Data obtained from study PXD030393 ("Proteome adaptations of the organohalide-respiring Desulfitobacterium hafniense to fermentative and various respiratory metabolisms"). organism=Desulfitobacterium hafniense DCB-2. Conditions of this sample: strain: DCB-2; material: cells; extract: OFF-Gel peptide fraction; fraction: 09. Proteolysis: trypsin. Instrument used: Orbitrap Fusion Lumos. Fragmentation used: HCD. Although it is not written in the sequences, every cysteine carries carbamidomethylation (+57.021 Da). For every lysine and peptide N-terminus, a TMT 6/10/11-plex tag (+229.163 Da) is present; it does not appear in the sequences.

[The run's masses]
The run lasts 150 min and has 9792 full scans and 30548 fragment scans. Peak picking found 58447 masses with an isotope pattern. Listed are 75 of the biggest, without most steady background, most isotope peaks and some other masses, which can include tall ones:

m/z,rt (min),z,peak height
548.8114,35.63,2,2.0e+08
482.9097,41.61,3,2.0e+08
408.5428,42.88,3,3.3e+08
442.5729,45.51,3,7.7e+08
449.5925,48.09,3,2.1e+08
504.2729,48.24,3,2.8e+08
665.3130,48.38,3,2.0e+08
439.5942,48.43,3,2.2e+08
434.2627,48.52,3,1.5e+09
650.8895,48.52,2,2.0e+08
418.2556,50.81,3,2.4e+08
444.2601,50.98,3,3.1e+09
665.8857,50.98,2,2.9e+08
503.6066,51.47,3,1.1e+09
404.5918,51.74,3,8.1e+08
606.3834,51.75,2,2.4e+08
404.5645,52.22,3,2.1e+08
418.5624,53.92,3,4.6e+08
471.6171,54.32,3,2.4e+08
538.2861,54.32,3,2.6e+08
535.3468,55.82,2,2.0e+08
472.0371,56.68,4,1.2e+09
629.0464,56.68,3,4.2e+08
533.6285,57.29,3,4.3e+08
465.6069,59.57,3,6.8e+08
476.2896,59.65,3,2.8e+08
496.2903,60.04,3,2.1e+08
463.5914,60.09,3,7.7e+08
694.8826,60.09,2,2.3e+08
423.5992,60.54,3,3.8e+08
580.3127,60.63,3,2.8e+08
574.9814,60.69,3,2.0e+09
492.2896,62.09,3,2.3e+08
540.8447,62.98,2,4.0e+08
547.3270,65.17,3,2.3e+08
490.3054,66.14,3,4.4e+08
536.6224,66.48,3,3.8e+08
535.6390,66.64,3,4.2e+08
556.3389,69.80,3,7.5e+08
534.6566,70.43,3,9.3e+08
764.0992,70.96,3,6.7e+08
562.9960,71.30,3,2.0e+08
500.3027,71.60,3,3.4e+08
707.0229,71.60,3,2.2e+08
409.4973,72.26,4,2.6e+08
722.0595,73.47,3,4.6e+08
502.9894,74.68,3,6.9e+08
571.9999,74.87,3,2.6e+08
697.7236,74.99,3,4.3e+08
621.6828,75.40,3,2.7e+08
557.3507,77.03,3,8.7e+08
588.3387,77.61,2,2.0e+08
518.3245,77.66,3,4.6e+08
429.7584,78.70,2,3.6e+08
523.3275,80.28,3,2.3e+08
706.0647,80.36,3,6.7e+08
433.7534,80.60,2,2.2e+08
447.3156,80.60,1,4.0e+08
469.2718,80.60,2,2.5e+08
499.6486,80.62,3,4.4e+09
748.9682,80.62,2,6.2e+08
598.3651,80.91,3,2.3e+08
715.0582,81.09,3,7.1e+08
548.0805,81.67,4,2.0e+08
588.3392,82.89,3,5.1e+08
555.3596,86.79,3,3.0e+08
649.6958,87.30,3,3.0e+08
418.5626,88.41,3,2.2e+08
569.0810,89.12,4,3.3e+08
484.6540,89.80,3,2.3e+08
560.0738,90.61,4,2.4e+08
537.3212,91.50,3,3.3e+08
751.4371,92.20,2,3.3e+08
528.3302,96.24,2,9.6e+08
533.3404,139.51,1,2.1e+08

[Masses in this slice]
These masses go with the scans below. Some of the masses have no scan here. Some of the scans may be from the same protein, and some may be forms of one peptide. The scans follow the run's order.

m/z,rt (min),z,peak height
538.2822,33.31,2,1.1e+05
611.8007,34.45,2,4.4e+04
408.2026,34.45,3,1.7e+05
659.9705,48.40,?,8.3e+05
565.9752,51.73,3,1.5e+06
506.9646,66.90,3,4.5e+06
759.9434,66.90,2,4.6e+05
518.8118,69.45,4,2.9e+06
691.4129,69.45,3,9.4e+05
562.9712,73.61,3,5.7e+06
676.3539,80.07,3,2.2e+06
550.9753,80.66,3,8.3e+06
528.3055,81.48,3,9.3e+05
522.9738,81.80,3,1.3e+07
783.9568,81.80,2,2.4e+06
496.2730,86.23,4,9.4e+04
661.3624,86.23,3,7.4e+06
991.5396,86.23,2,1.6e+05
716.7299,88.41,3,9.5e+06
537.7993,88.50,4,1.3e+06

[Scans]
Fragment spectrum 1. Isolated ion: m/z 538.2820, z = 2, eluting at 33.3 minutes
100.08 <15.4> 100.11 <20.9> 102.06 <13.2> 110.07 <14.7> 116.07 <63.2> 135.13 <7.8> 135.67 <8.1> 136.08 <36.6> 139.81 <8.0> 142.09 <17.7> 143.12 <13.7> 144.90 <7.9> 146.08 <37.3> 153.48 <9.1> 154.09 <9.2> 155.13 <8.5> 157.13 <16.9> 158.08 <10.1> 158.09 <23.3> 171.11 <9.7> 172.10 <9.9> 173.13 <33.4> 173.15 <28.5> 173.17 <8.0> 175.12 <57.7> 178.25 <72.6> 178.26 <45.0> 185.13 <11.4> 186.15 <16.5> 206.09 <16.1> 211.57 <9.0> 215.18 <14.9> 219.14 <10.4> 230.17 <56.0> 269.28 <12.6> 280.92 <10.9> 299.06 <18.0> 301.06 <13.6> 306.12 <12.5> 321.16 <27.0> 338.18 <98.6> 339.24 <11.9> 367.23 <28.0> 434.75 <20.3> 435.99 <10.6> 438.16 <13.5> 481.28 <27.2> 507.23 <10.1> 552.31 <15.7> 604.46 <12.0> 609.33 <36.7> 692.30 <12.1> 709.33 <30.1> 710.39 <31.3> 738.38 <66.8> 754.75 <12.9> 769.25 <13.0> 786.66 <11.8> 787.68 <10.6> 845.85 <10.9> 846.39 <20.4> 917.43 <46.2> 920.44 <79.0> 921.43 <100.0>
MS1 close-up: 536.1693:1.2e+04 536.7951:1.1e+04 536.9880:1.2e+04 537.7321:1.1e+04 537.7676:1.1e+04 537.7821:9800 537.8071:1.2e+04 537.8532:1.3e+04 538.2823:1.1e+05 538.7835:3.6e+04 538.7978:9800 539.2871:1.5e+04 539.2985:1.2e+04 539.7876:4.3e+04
Peak assignments: 175.12 is y1 +R, 338.18 is y2 +Y, 709.33 is y6, 367.23 is b1 +H, 481.28 is b2 +N, 552.31 is b3 +A, 609.33 is b4 +G, 738.38 is b5 +E, 158.09 is y1-NH3, 321.16 is y2-NH3, 507.23 is y4-NH3, 692.30 is y6-NH3, 339.24 is a1, 710.39 is a5, 102.06 is immonium E, 110.07 is immonium H, 136.08 is immonium Y, 230.17 is whole tag
Candidates:
#1 HNAGEYR - 98%

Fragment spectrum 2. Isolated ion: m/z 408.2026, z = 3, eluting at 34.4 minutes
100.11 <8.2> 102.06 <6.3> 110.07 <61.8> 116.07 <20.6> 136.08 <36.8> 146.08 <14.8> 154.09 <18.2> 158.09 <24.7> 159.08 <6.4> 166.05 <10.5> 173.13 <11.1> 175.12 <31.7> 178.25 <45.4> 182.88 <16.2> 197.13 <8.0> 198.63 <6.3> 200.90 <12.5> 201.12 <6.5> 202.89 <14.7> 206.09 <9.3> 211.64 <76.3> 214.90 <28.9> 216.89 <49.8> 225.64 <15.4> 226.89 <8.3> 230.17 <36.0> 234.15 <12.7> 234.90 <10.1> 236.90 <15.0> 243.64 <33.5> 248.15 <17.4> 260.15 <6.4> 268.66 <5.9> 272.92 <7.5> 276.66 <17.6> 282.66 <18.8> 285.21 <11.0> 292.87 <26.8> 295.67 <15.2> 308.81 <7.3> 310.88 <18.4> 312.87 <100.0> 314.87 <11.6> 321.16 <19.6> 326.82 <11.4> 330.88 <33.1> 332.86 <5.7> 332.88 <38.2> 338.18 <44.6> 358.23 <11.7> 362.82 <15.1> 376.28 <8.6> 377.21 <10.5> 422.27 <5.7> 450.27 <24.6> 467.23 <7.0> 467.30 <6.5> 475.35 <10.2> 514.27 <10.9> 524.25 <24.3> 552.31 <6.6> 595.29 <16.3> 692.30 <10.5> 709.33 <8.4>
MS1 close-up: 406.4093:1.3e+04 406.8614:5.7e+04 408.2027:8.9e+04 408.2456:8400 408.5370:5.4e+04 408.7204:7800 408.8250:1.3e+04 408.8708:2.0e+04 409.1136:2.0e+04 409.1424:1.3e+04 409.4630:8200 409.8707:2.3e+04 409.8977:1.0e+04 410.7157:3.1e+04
Compared with scan 1, the neutral mass is about 147.04 Da heavier. The peaks in common include scan 1's y1, y2 and y6. Shifted by that mass: that scan's b1 to 514.27 (b2 here).
Peak assignments: 175.12 is y1 +R, 338.18 is y2 +Y, 467.23 is y3 +E, 524.25 is y4 +G, 595.29 is y5 +A, 709.33 is y6 +N, 377.21 is b1 +M[Oxidation], 514.27 is b2 +H, 158.09 is y1-NH3, 321.16 is y2-NH3, 692.30 is y6-NH3, 450.27 is b2-CH4SO, 102.06 is immonium E, 110.07 is immonium H, 136.08 is immonium Y, 230.17 is whole tag
Candidates:
#1 M[Oxidation]HNAGEYR - 98%

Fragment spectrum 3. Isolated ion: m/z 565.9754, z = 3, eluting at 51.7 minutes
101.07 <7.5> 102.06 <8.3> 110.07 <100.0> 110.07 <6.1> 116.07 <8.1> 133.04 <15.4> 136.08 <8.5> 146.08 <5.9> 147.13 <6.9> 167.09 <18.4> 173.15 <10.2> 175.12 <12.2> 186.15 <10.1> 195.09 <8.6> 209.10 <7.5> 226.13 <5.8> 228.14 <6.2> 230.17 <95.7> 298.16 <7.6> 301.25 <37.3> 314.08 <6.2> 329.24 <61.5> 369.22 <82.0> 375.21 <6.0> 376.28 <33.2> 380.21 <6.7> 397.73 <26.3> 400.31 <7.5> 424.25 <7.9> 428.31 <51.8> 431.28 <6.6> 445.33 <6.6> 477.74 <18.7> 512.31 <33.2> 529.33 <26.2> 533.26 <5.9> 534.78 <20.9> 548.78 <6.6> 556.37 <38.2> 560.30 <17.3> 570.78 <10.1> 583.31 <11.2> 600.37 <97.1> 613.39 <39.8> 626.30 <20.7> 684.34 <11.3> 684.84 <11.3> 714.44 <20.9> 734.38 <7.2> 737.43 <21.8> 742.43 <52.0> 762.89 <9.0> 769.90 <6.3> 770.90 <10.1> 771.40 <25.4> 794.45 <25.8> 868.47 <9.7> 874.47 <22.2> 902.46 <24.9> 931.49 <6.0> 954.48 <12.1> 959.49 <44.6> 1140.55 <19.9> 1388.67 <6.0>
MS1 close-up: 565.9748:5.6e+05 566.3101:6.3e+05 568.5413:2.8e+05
Peak assignments: 376.28 is y1 +K, 529.33 is y2 +H[Oxidation], 600.37 is y3 +A, 737.43 is y4 +H, 369.22 is y4^2+, 794.45 is y5 +G, 397.73 is y5^2+, 954.48 is y6 +C, 477.74 is y6^2+, 1140.55 is y8 +GE, 570.78 is y8^2+, 684.34 is y10^2+ +VQ, 329.24 is b1 +V, 428.31 is b2 +V, 556.37 is b3 +Q, 613.39 is b4 +G, 742.43 is b5 +E, 902.46 is b6 +C, 959.49 is b7 +G, 548.78 is b8^2+ +H, 512.31 is y2-NH3, 533.26 is y7-H2O^2+, 626.30 is y9-NH3^2+, 301.25 is a1, 400.31 is a2, 714.44 is a5, 874.47 is a6, 931.49 is a7, 560.30 is precursor-NH3^3+, 167.09 is internal-GH-CO, 195.09 is internal-GH, 209.10 is internal-HA, 228.14 is internal-VQ, 101.07 is immonium Q, 102.06 is immonium E, 110.07 is immonium H, 133.04 is immonium C(cam), 230.17 is whole tag, 684.84 is y10^2+ isotope
Candidates:
#1 VVQGECGHAH[Oxidation]K - 90%

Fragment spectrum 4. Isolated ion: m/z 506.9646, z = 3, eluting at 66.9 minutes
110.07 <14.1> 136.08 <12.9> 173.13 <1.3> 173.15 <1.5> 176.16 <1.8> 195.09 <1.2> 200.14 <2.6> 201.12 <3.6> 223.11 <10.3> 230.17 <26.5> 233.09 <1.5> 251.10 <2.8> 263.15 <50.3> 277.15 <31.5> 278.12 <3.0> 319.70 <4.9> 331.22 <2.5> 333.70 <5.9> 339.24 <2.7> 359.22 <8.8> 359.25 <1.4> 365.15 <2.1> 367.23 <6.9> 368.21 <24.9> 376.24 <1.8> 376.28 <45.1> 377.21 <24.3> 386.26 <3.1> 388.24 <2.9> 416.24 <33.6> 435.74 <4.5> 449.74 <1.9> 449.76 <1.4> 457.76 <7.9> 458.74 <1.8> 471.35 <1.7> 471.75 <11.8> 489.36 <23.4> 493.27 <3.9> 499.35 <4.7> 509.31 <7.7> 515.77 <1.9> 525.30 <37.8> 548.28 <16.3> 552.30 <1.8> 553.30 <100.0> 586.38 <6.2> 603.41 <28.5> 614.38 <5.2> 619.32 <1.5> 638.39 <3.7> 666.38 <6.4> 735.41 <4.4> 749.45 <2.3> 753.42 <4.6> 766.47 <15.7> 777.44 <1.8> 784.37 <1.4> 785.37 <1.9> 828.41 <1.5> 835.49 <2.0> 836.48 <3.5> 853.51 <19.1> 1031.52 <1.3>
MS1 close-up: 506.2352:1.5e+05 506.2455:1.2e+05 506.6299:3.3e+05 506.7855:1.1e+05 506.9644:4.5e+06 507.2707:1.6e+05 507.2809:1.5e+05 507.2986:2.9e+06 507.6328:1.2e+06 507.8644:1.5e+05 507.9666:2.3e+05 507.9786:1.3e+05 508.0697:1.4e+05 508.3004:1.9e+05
Peak assignments: 376.28 is y1 +K, 489.36 is y2 +I, 603.41 is y3 +N, 766.47 is y4 +Y, 853.51 is y5 +S, 359.22 is b1 +E, 416.24 is b2 +G, 553.30 is b3 +H, 277.15 is b3^2+, 666.38 is b4 +I, 333.70 is b4^2+, 753.42 is b5 +S, 377.21 is b5^2+, 458.74 is b6^2+ +Y, 515.77 is b7^2+ +N, 359.25 is y1-NH3, 471.35 is y2-H2O, 586.38 is y3-NH3, 749.45 is y4-NH3, 835.49 is y5-H2O, 836.48 is y5-NH3, 735.41 is b5-H2O, 368.21 is b5-H2O^2+, 449.74 is b6-H2O^2+, 331.22 is a1, 388.24 is a2, 525.30 is a3, 638.39 is a4, 173.13 is internal-IS-CO, 195.09 is internal-GH, 201.12 is internal-IS, 223.11 is internal-SY-CO, 233.09 is internal-SY-H2O, 251.10 is internal-SY, 278.12 is internal-YN, 365.15 is internal-SYN, 110.07 is immonium H, 136.08 is immonium Y, 230.17 is whole tag
Candidates:
#1 EGHISYNIK - 99%

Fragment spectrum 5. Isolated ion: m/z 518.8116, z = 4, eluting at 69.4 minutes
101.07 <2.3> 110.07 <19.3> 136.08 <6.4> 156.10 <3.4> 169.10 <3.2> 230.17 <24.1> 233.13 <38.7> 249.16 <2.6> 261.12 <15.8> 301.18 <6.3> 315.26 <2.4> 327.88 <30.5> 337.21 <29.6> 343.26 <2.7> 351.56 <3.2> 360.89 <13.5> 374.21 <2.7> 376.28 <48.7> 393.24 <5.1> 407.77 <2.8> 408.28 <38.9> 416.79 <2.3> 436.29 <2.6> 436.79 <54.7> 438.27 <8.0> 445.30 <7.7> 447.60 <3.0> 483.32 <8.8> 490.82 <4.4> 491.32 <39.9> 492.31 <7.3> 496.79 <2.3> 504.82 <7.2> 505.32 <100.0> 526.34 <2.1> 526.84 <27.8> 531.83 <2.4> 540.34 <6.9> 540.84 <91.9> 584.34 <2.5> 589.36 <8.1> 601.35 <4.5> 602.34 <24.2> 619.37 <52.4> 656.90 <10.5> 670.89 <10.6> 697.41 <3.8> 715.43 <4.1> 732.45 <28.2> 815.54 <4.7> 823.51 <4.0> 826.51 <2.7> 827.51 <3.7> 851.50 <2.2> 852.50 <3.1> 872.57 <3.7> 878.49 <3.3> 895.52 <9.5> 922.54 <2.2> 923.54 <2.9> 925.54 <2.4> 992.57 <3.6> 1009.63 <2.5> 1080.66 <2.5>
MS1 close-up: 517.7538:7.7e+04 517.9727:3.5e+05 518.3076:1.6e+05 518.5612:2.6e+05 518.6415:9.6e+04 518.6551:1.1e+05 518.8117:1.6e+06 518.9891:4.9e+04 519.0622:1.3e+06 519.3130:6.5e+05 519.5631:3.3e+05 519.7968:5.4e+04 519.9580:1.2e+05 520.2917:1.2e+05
Peak assignments: 376.28 is y1 +K, 619.37 is y3 +QD, 732.45 is y4 +L, 895.52 is y5 +Y, 992.57 is y6 +P, 496.79 is y6^2+, 343.26 is b1 +I, 815.54 is b3 +KD, 408.28 is b3^2+, 872.57 is b4 +G, 436.79 is b4^2+, 1009.63 is b5 +H, 505.32 is b5^2+, 337.21 is b5^3+, 1080.66 is b6 +A, 540.84 is b6^2+, 360.89 is b6^3+, 589.36 is b7^2+ +P, 393.24 is b7^3+, 670.89 is b8^2+ +Y, 447.60 is b8^3+, 601.35 is y3-H2O, 602.34 is y3-NH3, 301.18 is y3-H2O^2+, 715.43 is y4-NH3, 878.49 is y5-NH3, 531.83 is b6-H2O^2+, 315.26 is a1, 169.10 is internal-AP, 233.13 is internal-PY-CO, 261.12 is internal-PY, 374.21 is internal-PYL, 101.07 is immonium Q, 110.07 is immonium H, 136.08 is immonium Y, 230.17 is whole tag
Candidates:
#1 IKDGHAPYLQDK - 99%

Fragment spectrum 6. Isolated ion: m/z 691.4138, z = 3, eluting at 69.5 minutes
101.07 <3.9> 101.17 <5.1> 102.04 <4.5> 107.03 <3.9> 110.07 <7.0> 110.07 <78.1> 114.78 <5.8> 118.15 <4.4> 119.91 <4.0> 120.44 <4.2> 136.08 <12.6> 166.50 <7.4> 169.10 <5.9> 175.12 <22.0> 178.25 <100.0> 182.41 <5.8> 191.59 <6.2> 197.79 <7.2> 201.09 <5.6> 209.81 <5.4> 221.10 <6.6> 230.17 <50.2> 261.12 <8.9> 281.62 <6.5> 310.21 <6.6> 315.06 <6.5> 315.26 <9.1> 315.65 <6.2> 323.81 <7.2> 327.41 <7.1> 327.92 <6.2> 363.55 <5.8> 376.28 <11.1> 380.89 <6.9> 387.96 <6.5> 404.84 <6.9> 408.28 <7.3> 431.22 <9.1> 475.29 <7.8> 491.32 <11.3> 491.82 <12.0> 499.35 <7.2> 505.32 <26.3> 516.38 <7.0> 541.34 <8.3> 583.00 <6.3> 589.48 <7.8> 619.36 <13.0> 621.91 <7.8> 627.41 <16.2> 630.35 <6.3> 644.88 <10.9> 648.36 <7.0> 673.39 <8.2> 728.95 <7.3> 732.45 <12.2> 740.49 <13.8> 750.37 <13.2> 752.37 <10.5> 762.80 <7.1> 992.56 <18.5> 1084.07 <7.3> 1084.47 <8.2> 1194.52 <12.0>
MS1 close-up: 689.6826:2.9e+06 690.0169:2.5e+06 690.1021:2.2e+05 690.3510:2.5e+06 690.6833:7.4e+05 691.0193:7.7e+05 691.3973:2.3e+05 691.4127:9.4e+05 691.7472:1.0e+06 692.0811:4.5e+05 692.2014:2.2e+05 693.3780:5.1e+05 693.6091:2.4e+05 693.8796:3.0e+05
Same neutral mass as scan 5, at another charge and at about the same time. Shared peaks include scan 5's b3^2+, b5^2+, y1, y3, y4 and y6.
Peak assignments: 376.28 is y1 +K, 619.36 is y3 +QD, 732.45 is y4 +L, 992.56 is y6 +PY, 408.28 is b3^2+ +IKD, 505.32 is b5^2+ +GH, 315.26 is a1, 101.07 is immonium Q, 110.07 is immonium H, 136.08 is immonium Y, 230.17 is whole tag
Candidates:
#1 IKDGHAPYLQDK - 98%

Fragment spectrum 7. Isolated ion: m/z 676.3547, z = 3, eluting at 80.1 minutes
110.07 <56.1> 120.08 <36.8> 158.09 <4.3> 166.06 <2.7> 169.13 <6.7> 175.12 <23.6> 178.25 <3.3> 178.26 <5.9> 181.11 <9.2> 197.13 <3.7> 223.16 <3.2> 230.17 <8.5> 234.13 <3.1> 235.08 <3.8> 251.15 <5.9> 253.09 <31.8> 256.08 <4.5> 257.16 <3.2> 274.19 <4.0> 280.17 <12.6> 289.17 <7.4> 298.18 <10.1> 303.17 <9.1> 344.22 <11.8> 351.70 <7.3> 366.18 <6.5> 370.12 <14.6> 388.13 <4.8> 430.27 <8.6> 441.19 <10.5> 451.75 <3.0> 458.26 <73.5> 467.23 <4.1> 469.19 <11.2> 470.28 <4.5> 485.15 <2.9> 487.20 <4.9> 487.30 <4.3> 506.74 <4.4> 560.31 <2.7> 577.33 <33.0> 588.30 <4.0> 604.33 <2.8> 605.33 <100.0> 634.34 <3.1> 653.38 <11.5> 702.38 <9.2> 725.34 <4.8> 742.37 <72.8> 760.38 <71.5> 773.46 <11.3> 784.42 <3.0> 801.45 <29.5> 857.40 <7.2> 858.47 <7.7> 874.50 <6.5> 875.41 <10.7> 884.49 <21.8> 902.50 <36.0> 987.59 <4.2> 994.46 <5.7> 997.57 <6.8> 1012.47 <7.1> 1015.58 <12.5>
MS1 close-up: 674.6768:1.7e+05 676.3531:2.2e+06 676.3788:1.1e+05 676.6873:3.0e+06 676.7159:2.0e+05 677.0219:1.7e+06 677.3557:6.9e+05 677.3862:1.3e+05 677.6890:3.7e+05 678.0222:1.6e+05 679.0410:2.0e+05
Peak assignments: 175.12 is y1 +R, 274.19 is y2 +V, 487.30 is y4 +NV, 760.38 is y6 +P[Oxidation]C, 875.41 is y7 +D, 1012.47 is y8 +H, 506.74 is y8^2+, 344.22 is b1 +N, 458.26 is b2 +N, 605.33 is b3 +F, 702.38 is b4 +P, 801.45 is b5 +V, 902.50 is b6 +T, 1015.58 is b7 +L, 634.34 is b9^2+ +HD, 158.09 is y1-NH3, 257.16 is y2-NH3, 470.28 is y4-NH3, 857.40 is y7-H2O, 994.46 is y8-H2O, 588.30 is b3-NH3, 784.42 is b5-NH3, 884.49 is b6-H2O, 997.57 is b7-H2O, 430.27 is a2, 577.33 is a3, 773.46 is a5, 874.50 is a6, 987.59 is a7, 169.13 is internal-PV-CO, 197.13 is internal-PV, 223.16 is internal-LH-CO, 251.15 is internal-LH, 253.09 is internal-HD, 280.17 is internal-PVT-H2O, 298.18 is internal-PVT, 366.18 is internal-LHD, 388.13 is internal-P[Oxidation]CN, 467.23 is internal-TLHD, 487.20 is internal-P[Oxidation]CNV, 110.07 is immonium H, 120.08 is immonium F, 230.17 is whole tag
Candidates:
#1 NNFPVTLHDP[Oxidation]CNVVR - 90%

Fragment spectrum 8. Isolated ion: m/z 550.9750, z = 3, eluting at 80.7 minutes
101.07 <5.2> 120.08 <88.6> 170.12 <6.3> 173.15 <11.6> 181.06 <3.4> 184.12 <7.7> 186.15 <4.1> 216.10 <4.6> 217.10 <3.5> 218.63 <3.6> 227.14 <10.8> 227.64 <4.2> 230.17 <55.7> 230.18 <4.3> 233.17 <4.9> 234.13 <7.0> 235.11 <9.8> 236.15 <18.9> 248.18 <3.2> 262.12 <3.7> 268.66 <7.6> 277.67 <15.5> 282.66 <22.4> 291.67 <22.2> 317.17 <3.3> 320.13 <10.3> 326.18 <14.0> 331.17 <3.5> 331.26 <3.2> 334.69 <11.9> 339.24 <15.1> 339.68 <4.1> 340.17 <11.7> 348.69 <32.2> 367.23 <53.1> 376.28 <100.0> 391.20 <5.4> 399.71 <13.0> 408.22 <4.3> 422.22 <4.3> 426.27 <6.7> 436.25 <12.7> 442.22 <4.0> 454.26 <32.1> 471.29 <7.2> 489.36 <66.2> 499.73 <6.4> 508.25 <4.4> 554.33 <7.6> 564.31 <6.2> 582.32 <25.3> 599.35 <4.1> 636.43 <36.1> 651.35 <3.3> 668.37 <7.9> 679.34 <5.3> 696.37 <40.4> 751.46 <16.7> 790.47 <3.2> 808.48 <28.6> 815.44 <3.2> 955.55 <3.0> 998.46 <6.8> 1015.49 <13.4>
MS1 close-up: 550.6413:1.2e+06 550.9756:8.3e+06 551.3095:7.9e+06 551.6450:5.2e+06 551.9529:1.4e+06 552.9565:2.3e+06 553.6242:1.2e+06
Peak assignments: 376.28 is y1 +K, 489.36 is y2 +L, 636.43 is y3 +F, 751.46 is y4 +D, 808.48 is y5 +G, 955.55 is y6 +F, 367.23 is b1 +H, 184.12 is b1^2+, 454.26 is b2 +S, 227.64 is b2^2+, 582.32 is b3 +Q, 291.67 is b3^2+, 696.37 is b4 +N, 348.69 is b4^2+, 422.22 is b5^2+ +F, 1015.49 is b7 +GD, 508.25 is b7^2+, 790.47 is y5-H2O, 436.25 is b2-H2O, 218.63 is b2-H2O^2+, 564.31 is b3-H2O, 282.66 is b3-H2O^2+, 679.34 is b4-NH3, 339.68 is b4-H2O^2+, 340.17 is b4-NH3^2+, 442.22 is b6-NH3^2+, 998.46 is b7-NH3, 499.73 is b7-NH3^2+, 339.24 is a1, 426.27 is a2, 554.33 is a3, 668.37 is a4, 216.10 is internal-SQ, 234.13 is internal-NF-CO, 262.12 is internal-NF, 320.13 is internal-FGD, 101.07 is immonium Q, 120.08 is immonium F, 230.17 is whole tag
Candidates:
#1 HSQNFGDFLK - 99%

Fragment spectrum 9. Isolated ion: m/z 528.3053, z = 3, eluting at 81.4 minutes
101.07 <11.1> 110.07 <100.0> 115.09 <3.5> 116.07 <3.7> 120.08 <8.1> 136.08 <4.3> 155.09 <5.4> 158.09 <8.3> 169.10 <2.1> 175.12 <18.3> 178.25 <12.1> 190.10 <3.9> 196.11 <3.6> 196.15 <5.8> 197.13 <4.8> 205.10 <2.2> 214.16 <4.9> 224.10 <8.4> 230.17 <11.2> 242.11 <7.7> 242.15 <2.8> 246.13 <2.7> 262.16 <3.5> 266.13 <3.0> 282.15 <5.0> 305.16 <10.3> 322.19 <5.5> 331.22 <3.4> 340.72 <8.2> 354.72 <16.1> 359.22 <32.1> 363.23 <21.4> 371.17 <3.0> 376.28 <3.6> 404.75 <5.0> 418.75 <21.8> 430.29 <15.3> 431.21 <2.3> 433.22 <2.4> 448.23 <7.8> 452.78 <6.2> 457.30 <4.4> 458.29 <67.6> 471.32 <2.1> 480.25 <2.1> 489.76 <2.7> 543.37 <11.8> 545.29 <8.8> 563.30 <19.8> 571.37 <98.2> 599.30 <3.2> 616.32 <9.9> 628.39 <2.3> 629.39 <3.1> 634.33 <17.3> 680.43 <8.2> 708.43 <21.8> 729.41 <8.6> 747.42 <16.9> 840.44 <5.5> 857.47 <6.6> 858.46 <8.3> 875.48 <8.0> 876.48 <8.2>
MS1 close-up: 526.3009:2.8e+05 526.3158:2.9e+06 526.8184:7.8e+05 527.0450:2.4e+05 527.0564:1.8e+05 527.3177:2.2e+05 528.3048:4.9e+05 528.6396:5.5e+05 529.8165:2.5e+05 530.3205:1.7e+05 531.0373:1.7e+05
Peak assignments: 175.12 is y1 +R, 322.19 is y2 +F, 563.30 is y4 +P[Oxidation]Q, 282.15 is y4^2+, 634.33 is y5 +A, 747.42 is y6 +L, 875.48 is y7 +Q, 359.22 is b1 +E, 458.29 is b2 +V, 571.37 is b3 +L, 708.43 is b4 +H, 354.72 is b4^2+, 418.75 is b5^2+ +Q, 158.09 is y1-NH3, 305.16 is y2-NH3, 433.22 is y3-NH3, 545.29 is y4-H2O, 331.22 is a1, 430.29 is a2, 543.37 is a3, 680.43 is a4, 214.16 is internal-QL-CO, 242.11 is internal-P[Oxidation]Q, 242.15 is internal-QL, 266.13 is internal-HQ, 101.07 is immonium Q, 110.07 is immonium H, 120.08 is immonium F, 230.17 is whole tag, 876.48 is y7 isotope
Candidates:
#1 EVLHQLAP[Oxidation]QFR - 75%
#2 other - 25%

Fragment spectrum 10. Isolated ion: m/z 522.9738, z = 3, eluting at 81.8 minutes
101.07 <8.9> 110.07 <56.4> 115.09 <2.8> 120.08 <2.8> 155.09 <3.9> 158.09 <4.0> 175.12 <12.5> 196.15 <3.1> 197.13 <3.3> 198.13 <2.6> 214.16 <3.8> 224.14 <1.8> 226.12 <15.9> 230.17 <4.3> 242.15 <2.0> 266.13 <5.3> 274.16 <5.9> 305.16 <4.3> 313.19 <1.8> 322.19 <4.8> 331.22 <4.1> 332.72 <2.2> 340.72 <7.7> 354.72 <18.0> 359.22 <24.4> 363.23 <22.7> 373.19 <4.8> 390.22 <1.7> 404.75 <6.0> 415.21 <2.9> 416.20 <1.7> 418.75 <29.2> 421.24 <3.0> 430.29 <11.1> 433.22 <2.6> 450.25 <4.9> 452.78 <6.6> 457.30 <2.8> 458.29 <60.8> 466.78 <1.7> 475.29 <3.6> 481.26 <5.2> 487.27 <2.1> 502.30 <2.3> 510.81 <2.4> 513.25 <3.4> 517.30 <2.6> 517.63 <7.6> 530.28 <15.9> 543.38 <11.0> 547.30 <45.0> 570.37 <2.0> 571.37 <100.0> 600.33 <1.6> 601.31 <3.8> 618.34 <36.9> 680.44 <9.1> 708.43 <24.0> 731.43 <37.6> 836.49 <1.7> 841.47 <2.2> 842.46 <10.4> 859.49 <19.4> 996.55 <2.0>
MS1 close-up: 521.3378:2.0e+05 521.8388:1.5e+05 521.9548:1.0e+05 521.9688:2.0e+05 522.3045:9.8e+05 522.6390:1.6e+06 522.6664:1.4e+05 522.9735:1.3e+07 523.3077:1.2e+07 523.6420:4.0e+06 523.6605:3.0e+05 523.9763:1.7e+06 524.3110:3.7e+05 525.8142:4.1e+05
Peak assignments: 175.12 is y1 +R, 322.19 is y2 +F, 450.25 is y3 +Q, 547.30 is y4 +P, 274.16 is y4^2+, 618.34 is y5 +A, 731.43 is y6 +L, 859.49 is y7 +Q, 996.55 is y8 +H, 359.22 is b1 +E, 458.29 is b2 +V, 571.37 is b3 +L, 708.43 is b4 +H, 354.72 is b4^2+, 836.49 is b5 +Q, 418.75 is b5^2+, 475.29 is b6^2+ +L, 510.81 is b7^2+ +A, 158.09 is y1-NH3, 305.16 is y2-NH3, 433.22 is y3-NH3, 530.28 is y4-NH3, 601.31 is y5-NH3, 842.46 is y7-NH3, 466.78 is b6-NH3^2+, 502.30 is b7-NH3^2+, 331.22 is a1, 430.29 is a2, 543.38 is a3, 680.44 is a4, 517.30 is precursor-NH3^3+, 198.13 is internal-PQ-CO, 214.16 is internal-QL-CO, 226.12 is internal-PQ, 242.15 is internal-QL, 266.13 is internal-HQ, 313.19 is internal-QLA, 373.19 is internal-PQF, 101.07 is immonium Q, 110.07 is immonium H, 120.08 is immonium F, 230.17 is whole tag
Candidates:
#1 EVLHQLAPQFR - 99%

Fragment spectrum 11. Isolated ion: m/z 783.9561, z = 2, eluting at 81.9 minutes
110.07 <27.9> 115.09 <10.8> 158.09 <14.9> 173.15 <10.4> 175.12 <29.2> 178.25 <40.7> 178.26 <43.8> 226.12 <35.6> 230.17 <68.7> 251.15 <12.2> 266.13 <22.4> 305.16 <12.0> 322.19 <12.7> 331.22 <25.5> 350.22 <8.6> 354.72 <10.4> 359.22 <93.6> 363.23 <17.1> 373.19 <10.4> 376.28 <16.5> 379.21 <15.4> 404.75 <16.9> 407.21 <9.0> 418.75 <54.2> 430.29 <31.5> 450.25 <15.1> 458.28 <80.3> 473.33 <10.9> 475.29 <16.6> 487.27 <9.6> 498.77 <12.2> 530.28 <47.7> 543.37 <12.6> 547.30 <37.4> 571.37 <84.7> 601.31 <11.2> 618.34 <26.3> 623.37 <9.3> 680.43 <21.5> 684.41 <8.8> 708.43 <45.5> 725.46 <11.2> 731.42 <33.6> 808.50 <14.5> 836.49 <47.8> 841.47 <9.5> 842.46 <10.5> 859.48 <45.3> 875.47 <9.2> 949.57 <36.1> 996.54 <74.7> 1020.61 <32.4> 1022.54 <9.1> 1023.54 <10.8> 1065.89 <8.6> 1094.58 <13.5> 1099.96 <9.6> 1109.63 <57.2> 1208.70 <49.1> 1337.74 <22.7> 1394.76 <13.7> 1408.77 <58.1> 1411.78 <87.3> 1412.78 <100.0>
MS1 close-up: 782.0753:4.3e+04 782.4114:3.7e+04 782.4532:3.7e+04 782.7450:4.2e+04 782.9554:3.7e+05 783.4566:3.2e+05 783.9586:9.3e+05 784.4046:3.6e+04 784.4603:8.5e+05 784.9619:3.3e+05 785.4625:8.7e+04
Same neutral mass as scan 10, in a different charge state and at about the same time. Recurring here: that scan's y1, y2, y3, y4, y5, y6, y7 and y8.
Peak assignments: 175.12 is y1 +R, 322.19 is y2 +F, 450.25 is y3 +Q, 547.30 is y4 +P, 618.34 is y5 +A, 731.42 is y6 +L, 859.48 is y7 +Q, 996.54 is y8 +H, 498.77 is y8^2+, 1109.63 is y9 +L, 1208.70 is y10 +V, 359.22 is b1 +E, 458.28 is b2 +V, 571.37 is b3 +L, 708.43 is b4 +H, 836.49 is b5 +Q, 418.75 is b5^2+, 949.57 is b6 +L, 475.29 is b6^2+, 1020.61 is b7 +A, 623.37 is b9^2+ +PQ, 158.09 is y1-NH3, 305.16 is y2-NH3, 530.28 is y4-NH3, 601.31 is y5-NH3, 842.46 is y7-NH3, 331.22 is a1, 430.29 is a2, 543.37 is a3, 680.43 is a4, 808.50 is a5, 226.12 is internal-PQ, 251.15 is internal-LH, 266.13 is internal-HQ, 350.22 is internal-VLH, 373.19 is internal-PQF, 379.21 is internal-LHQ, 110.07 is immonium H, 230.17 is whole tag
Candidates:
#1 EVLHQLAPQFR - 99%

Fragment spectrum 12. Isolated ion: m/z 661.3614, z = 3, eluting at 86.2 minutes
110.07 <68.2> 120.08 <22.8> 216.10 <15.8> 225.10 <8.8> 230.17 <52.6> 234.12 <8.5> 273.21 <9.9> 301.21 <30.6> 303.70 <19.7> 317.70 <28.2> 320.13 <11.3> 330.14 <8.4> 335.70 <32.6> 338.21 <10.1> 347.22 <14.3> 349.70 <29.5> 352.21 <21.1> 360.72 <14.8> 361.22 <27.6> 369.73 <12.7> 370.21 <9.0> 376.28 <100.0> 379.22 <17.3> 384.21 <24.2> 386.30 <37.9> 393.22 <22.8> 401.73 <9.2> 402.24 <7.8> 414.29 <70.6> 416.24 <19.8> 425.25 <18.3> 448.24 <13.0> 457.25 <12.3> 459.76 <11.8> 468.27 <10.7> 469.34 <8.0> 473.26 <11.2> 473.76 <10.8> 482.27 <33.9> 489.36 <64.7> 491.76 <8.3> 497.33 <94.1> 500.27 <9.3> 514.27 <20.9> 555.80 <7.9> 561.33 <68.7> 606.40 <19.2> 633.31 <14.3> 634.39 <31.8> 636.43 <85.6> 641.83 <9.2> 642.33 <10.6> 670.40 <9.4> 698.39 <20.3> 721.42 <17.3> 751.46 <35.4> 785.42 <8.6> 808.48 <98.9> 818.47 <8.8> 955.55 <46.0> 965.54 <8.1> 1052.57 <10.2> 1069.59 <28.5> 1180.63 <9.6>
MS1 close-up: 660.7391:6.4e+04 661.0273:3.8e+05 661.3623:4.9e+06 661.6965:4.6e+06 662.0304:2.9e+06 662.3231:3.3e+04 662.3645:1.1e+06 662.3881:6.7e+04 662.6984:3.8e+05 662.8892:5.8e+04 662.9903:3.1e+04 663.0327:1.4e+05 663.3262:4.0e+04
Against scan 8, this peptide measures about 331.16 Da heavier. Recurring here: that scan's y1, y2, y3, y4, y5 and y6. Shifted by that mass, divided by the ion's charge: scan 8's b1 to 698.39 (b4 here), b1^2+ to 349.70 (b4^2+ here), b2 to 785.42 (b5 here), b2^2+ to 393.22 (b5^2+ here), b3^2+ to 457.25 (b6^2+ here).
Peak assignments: 376.28 is y1 +K, 489.36 is y2 +L, 636.43 is y3 +F, 751.46 is y4 +D, 808.48 is y5 +G, 955.55 is y6 +F, 1069.59 is y7 +N, 301.21 is b1 +A, 414.29 is b2 +I, 561.33 is b3 +M[Oxidation], 698.39 is b4 +H, 349.70 is b4^2+, 785.42 is b5 +S, 393.22 is b5^2+, 457.25 is b6^2+ +Q, 514.27 is b7^2+ +N, 1052.57 is y7-NH3, 1180.63 is y8-NH3, 497.33 is b3-CH4SO, 634.39 is b4-CH4SO, 721.42 is b5-CH4SO, 384.21 is b5-H2O^2+, 448.24 is b6-H2O^2+, 273.21 is a1, 386.30 is a2, 670.40 is a4, 216.10 is internal-SQ, 225.10 is internal-HS, 320.13 is internal-FGD, 330.14 is internal-SQN, 110.07 is immonium H, 120.08 is immonium F, 230.17 is whole tag
Candidates:
#1 AIM[Oxidation]HSQNFGDFLK - 99%

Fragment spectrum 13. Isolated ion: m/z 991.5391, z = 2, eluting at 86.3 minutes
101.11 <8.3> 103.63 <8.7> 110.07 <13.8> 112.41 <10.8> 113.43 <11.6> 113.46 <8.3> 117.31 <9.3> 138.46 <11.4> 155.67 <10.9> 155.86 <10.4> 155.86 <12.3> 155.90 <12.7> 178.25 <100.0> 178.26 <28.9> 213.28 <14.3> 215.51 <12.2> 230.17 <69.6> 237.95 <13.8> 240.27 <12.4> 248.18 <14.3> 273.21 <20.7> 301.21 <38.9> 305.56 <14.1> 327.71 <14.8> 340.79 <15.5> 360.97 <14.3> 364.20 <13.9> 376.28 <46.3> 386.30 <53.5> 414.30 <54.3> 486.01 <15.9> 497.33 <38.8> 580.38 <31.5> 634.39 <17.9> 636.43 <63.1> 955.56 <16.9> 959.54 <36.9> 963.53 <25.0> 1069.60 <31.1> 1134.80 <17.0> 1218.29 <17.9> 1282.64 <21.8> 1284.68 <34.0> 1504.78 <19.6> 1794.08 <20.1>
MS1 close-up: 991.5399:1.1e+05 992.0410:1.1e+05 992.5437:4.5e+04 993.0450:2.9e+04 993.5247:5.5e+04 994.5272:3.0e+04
The same neutral mass as scan 12, in a different charge state and at about the same time. The peaks in common include scan 12's b1, b2, y1, y3, y6 and y7.
Peak assignments: 376.28 is y1 +K, 636.43 is y3 +FL, 955.56 is y6 +FGD, 1069.60 is y7 +N, 1284.68 is y9 +SQ, 301.21 is b1 +A, 414.30 is b2 +I, 497.33 is b3-CH4SO, 634.39 is b4-CH4SO, 963.53 is b7-CH4SO, 273.21 is a1, 386.30 is a2, 959.54 is precursor-CH4SO^2+, 110.07 is immonium H, 230.17 is whole tag
Candidates:
#1 AIM[Oxidation]HSQNFGDFLK - 85%
#2 AIMH[Oxidation]SQNFGDFLK - 10%

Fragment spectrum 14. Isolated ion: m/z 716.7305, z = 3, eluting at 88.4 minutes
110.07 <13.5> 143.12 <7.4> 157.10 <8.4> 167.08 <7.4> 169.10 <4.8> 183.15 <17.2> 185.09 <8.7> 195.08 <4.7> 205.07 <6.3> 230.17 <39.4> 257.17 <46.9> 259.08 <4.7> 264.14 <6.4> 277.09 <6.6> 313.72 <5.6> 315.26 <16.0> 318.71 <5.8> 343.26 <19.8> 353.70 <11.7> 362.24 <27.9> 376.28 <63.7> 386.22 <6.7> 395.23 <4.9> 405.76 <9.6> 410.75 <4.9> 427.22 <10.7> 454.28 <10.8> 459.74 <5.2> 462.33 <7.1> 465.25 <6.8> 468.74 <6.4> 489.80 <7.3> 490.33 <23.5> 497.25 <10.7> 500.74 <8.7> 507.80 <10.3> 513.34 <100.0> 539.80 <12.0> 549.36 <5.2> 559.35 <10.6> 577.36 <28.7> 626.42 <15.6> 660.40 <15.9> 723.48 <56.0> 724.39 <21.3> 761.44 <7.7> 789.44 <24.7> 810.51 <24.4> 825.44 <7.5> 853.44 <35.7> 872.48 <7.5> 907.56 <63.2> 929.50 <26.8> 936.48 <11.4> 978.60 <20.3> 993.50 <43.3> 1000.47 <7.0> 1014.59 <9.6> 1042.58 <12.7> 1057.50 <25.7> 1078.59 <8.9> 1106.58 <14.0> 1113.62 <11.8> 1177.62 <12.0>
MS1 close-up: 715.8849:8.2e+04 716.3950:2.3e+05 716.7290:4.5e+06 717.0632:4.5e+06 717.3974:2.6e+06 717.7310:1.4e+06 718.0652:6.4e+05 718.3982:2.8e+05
Peak assignments: 376.28 is y1 +K, 513.34 is y2 +H, 257.17 is y2^2+, 626.42 is y3 +I, 313.72 is y3^2+, 723.48 is y4 +P, 362.24 is y4^2+, 810.51 is y5 +S, 405.76 is y5^2+, 907.56 is y6 +P, 454.28 is y6^2+, 978.60 is y7 +A, 489.80 is y7^2+, 343.26 is b1 +I, 490.33 is b2 +F, 577.36 is b3 +S, 724.39 is b4 +M[Oxidation], 853.44 is b5 +E, 1000.47 is b6 +M[Oxidation], 1057.50 is b7 +G, 559.35 is b3-H2O, 660.40 is b4-CH4SO, 789.44 is b5-CH4SO, 936.48 is b6-CH4SO, 993.50 is b7-CH4SO, 1106.58 is b8-CH4SO, 1177.62 is b9-CH4SO, 315.26 is a1, 462.33 is a2, 549.36 is a3, 825.44 is a5, 157.10 is internal-PS-CO, 167.08 is internal-PS-H2O, 169.10 is internal-AP, 185.09 is internal-PS, 205.07 is internal-M[Oxidation]G, 259.08 is internal-M[Oxidation]E-H2O, 277.09 is internal-M[Oxidation]E, 110.07 is immonium H, 230.17 is whole tag
Candidates:
#1 IFSM[Oxidation]EM[Oxidation]GIAPSPIHK - 99%

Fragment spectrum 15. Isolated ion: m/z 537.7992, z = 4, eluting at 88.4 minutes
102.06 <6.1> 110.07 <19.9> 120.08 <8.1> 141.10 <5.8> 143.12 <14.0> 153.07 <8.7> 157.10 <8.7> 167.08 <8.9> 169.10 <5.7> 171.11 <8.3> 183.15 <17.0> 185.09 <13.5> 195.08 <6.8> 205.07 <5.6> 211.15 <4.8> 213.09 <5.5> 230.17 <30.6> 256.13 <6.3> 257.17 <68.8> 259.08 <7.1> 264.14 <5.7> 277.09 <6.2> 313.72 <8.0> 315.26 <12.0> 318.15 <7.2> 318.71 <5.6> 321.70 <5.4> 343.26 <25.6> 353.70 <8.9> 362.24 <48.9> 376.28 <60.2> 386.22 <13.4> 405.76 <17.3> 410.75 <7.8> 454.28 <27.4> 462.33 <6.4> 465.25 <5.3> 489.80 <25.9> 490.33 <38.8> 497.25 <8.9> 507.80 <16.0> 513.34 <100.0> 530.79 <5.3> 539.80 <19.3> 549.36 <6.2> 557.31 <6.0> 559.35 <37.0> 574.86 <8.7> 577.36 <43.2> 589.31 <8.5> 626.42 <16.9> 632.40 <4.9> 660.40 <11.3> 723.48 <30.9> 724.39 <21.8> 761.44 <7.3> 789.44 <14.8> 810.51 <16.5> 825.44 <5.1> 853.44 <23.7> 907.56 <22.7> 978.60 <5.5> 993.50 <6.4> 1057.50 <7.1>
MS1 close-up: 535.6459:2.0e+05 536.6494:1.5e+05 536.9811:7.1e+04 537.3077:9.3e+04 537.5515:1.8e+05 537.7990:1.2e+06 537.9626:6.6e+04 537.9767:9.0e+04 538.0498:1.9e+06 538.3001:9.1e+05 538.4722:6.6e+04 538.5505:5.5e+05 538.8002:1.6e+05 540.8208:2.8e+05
Same neutral mass as scan 14, in a different charge state and at about the same time. The peaks in common include scan 14's y4, y4^2+, y5, y5^2+, y6, y6^2+, y7 and y7^2+.
Peak assignments: 376.28 is y1 +K, 513.34 is y2 +H, 257.17 is y2^2+, 626.42 is y3 +I, 313.72 is y3^2+, 723.48 is y4 +P, 362.24 is y4^2+, 810.51 is y5 +S, 405.76 is y5^2+, 907.56 is y6 +P, 454.28 is y6^2+, 978.60 is y7 +A, 489.80 is y7^2+, 574.86 is y9^2+ +GI, 343.26 is b1 +I, 490.33 is b2 +F, 577.36 is b3 +S, 724.39 is b4 +M[Oxidation], 853.44 is b5 +E, 1057.50 is b7 +M[Oxidation]G, 559.35 is b3-H2O, 660.40 is b4-CH4SO, 789.44 is b5-CH4SO, 993.50 is b7-CH4SO, 315.26 is a1, 462.33 is a2, 549.36 is a3, 825.44 is a5, 141.10 is internal-AP-CO, 143.12 is internal-GI-CO, 157.10 is internal-PS-CO, 167.08 is internal-PS-H2O, 169.10 is internal-AP, 171.11 is internal-GI, 183.15 is internal-PI-CO, 185.09 is internal-PS, 205.07 is internal-M[Oxidation]G, 211.15 is internal-PI, 256.13 is internal-APS, 259.08 is internal-M[Oxidation]E-H2O, 277.09 is internal-M[Oxidation]E, 318.15 is internal-M[Oxidation]GI, 102.06 is immonium E, 110.07 is immonium H, 120.08 is immonium F, 230.17 is whole tag
Candidates:
#1 IFSM[Oxidation]EM[Oxidation]GIAPSPIHK - 99%

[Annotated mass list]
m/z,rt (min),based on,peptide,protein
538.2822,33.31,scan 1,HNAGEYR,4Fe-4S ferredoxin (B8G0P8)
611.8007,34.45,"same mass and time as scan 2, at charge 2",M[Oxidation]HNAGEYR,4Fe-4S ferredoxin (B8G0P8)
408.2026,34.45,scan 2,M[Oxidation]HNAGEYR,4Fe-4S ferredoxin (B8G0P8)
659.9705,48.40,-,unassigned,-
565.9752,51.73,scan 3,VVQGECGHAH[Oxidation]K,4Fe-4S ferredoxin (B8G0P8)
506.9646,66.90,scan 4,EGHISYNIK,ade
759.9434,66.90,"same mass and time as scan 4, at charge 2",EGHISYNIK,ade
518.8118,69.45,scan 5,IKDGHAPYLQDK,ade
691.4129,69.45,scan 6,IKDGHAPYLQDK,ade
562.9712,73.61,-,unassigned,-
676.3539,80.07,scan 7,NNFPVTLHDP[Oxidation]CNVVR,4Fe-4S ferredoxin (B8G0P8)
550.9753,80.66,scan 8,HSQNFGDFLK,4Fe-4S ferredoxin (B8G0P8)
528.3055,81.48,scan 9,EVLHQLAP[Oxidation]QFR (uncertain),"4Fe-4S ferredoxin (B8G0P8), if the peptide is right"
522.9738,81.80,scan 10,EVLHQLAPQFR,4Fe-4S ferredoxin (B8G0P8)
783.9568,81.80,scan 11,EVLHQLAPQFR,4Fe-4S ferredoxin (B8G0P8)
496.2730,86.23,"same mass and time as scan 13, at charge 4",AIM[Oxidation]HSQNFGDFLK (site uncertain),4Fe-4S ferredoxin (B8G0P8)
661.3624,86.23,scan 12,AIM[Oxidation]HSQNFGDFLK,4Fe-4S ferredoxin (B8G0P8)
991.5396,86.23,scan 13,AIM[Oxidation]HSQNFGDFLK (site uncertain),4Fe-4S ferredoxin (B8G0P8)
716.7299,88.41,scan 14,IFSM[Oxidation]EM[Oxidation]GIAPSPIHK,4Fe-4S ferredoxin (B8G0P8)
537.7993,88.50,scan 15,IFSM[Oxidation]EM[Oxidation]GIAPSPIHK,4Fe-4S ferredoxin (B8G0P8)

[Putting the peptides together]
- Scans 1, 2, 3, 7, 8, 10, 11, 12, 13, 14 and 15: 8 peptides of 4Fe-4S ferredoxin (Dhaf_0249, B8G0P8). These scans cover residues 204-218, 271-278, 340-350, 391-405, 415-425 and 444-456 of its 537 residues. Scan 9 may belong here too.
- Scans 4, 5 and 6: 2 peptides of Adenine deaminase (ade, B8FPU4). These scans cover residues 194-205 and 280-288 of its 566 residues.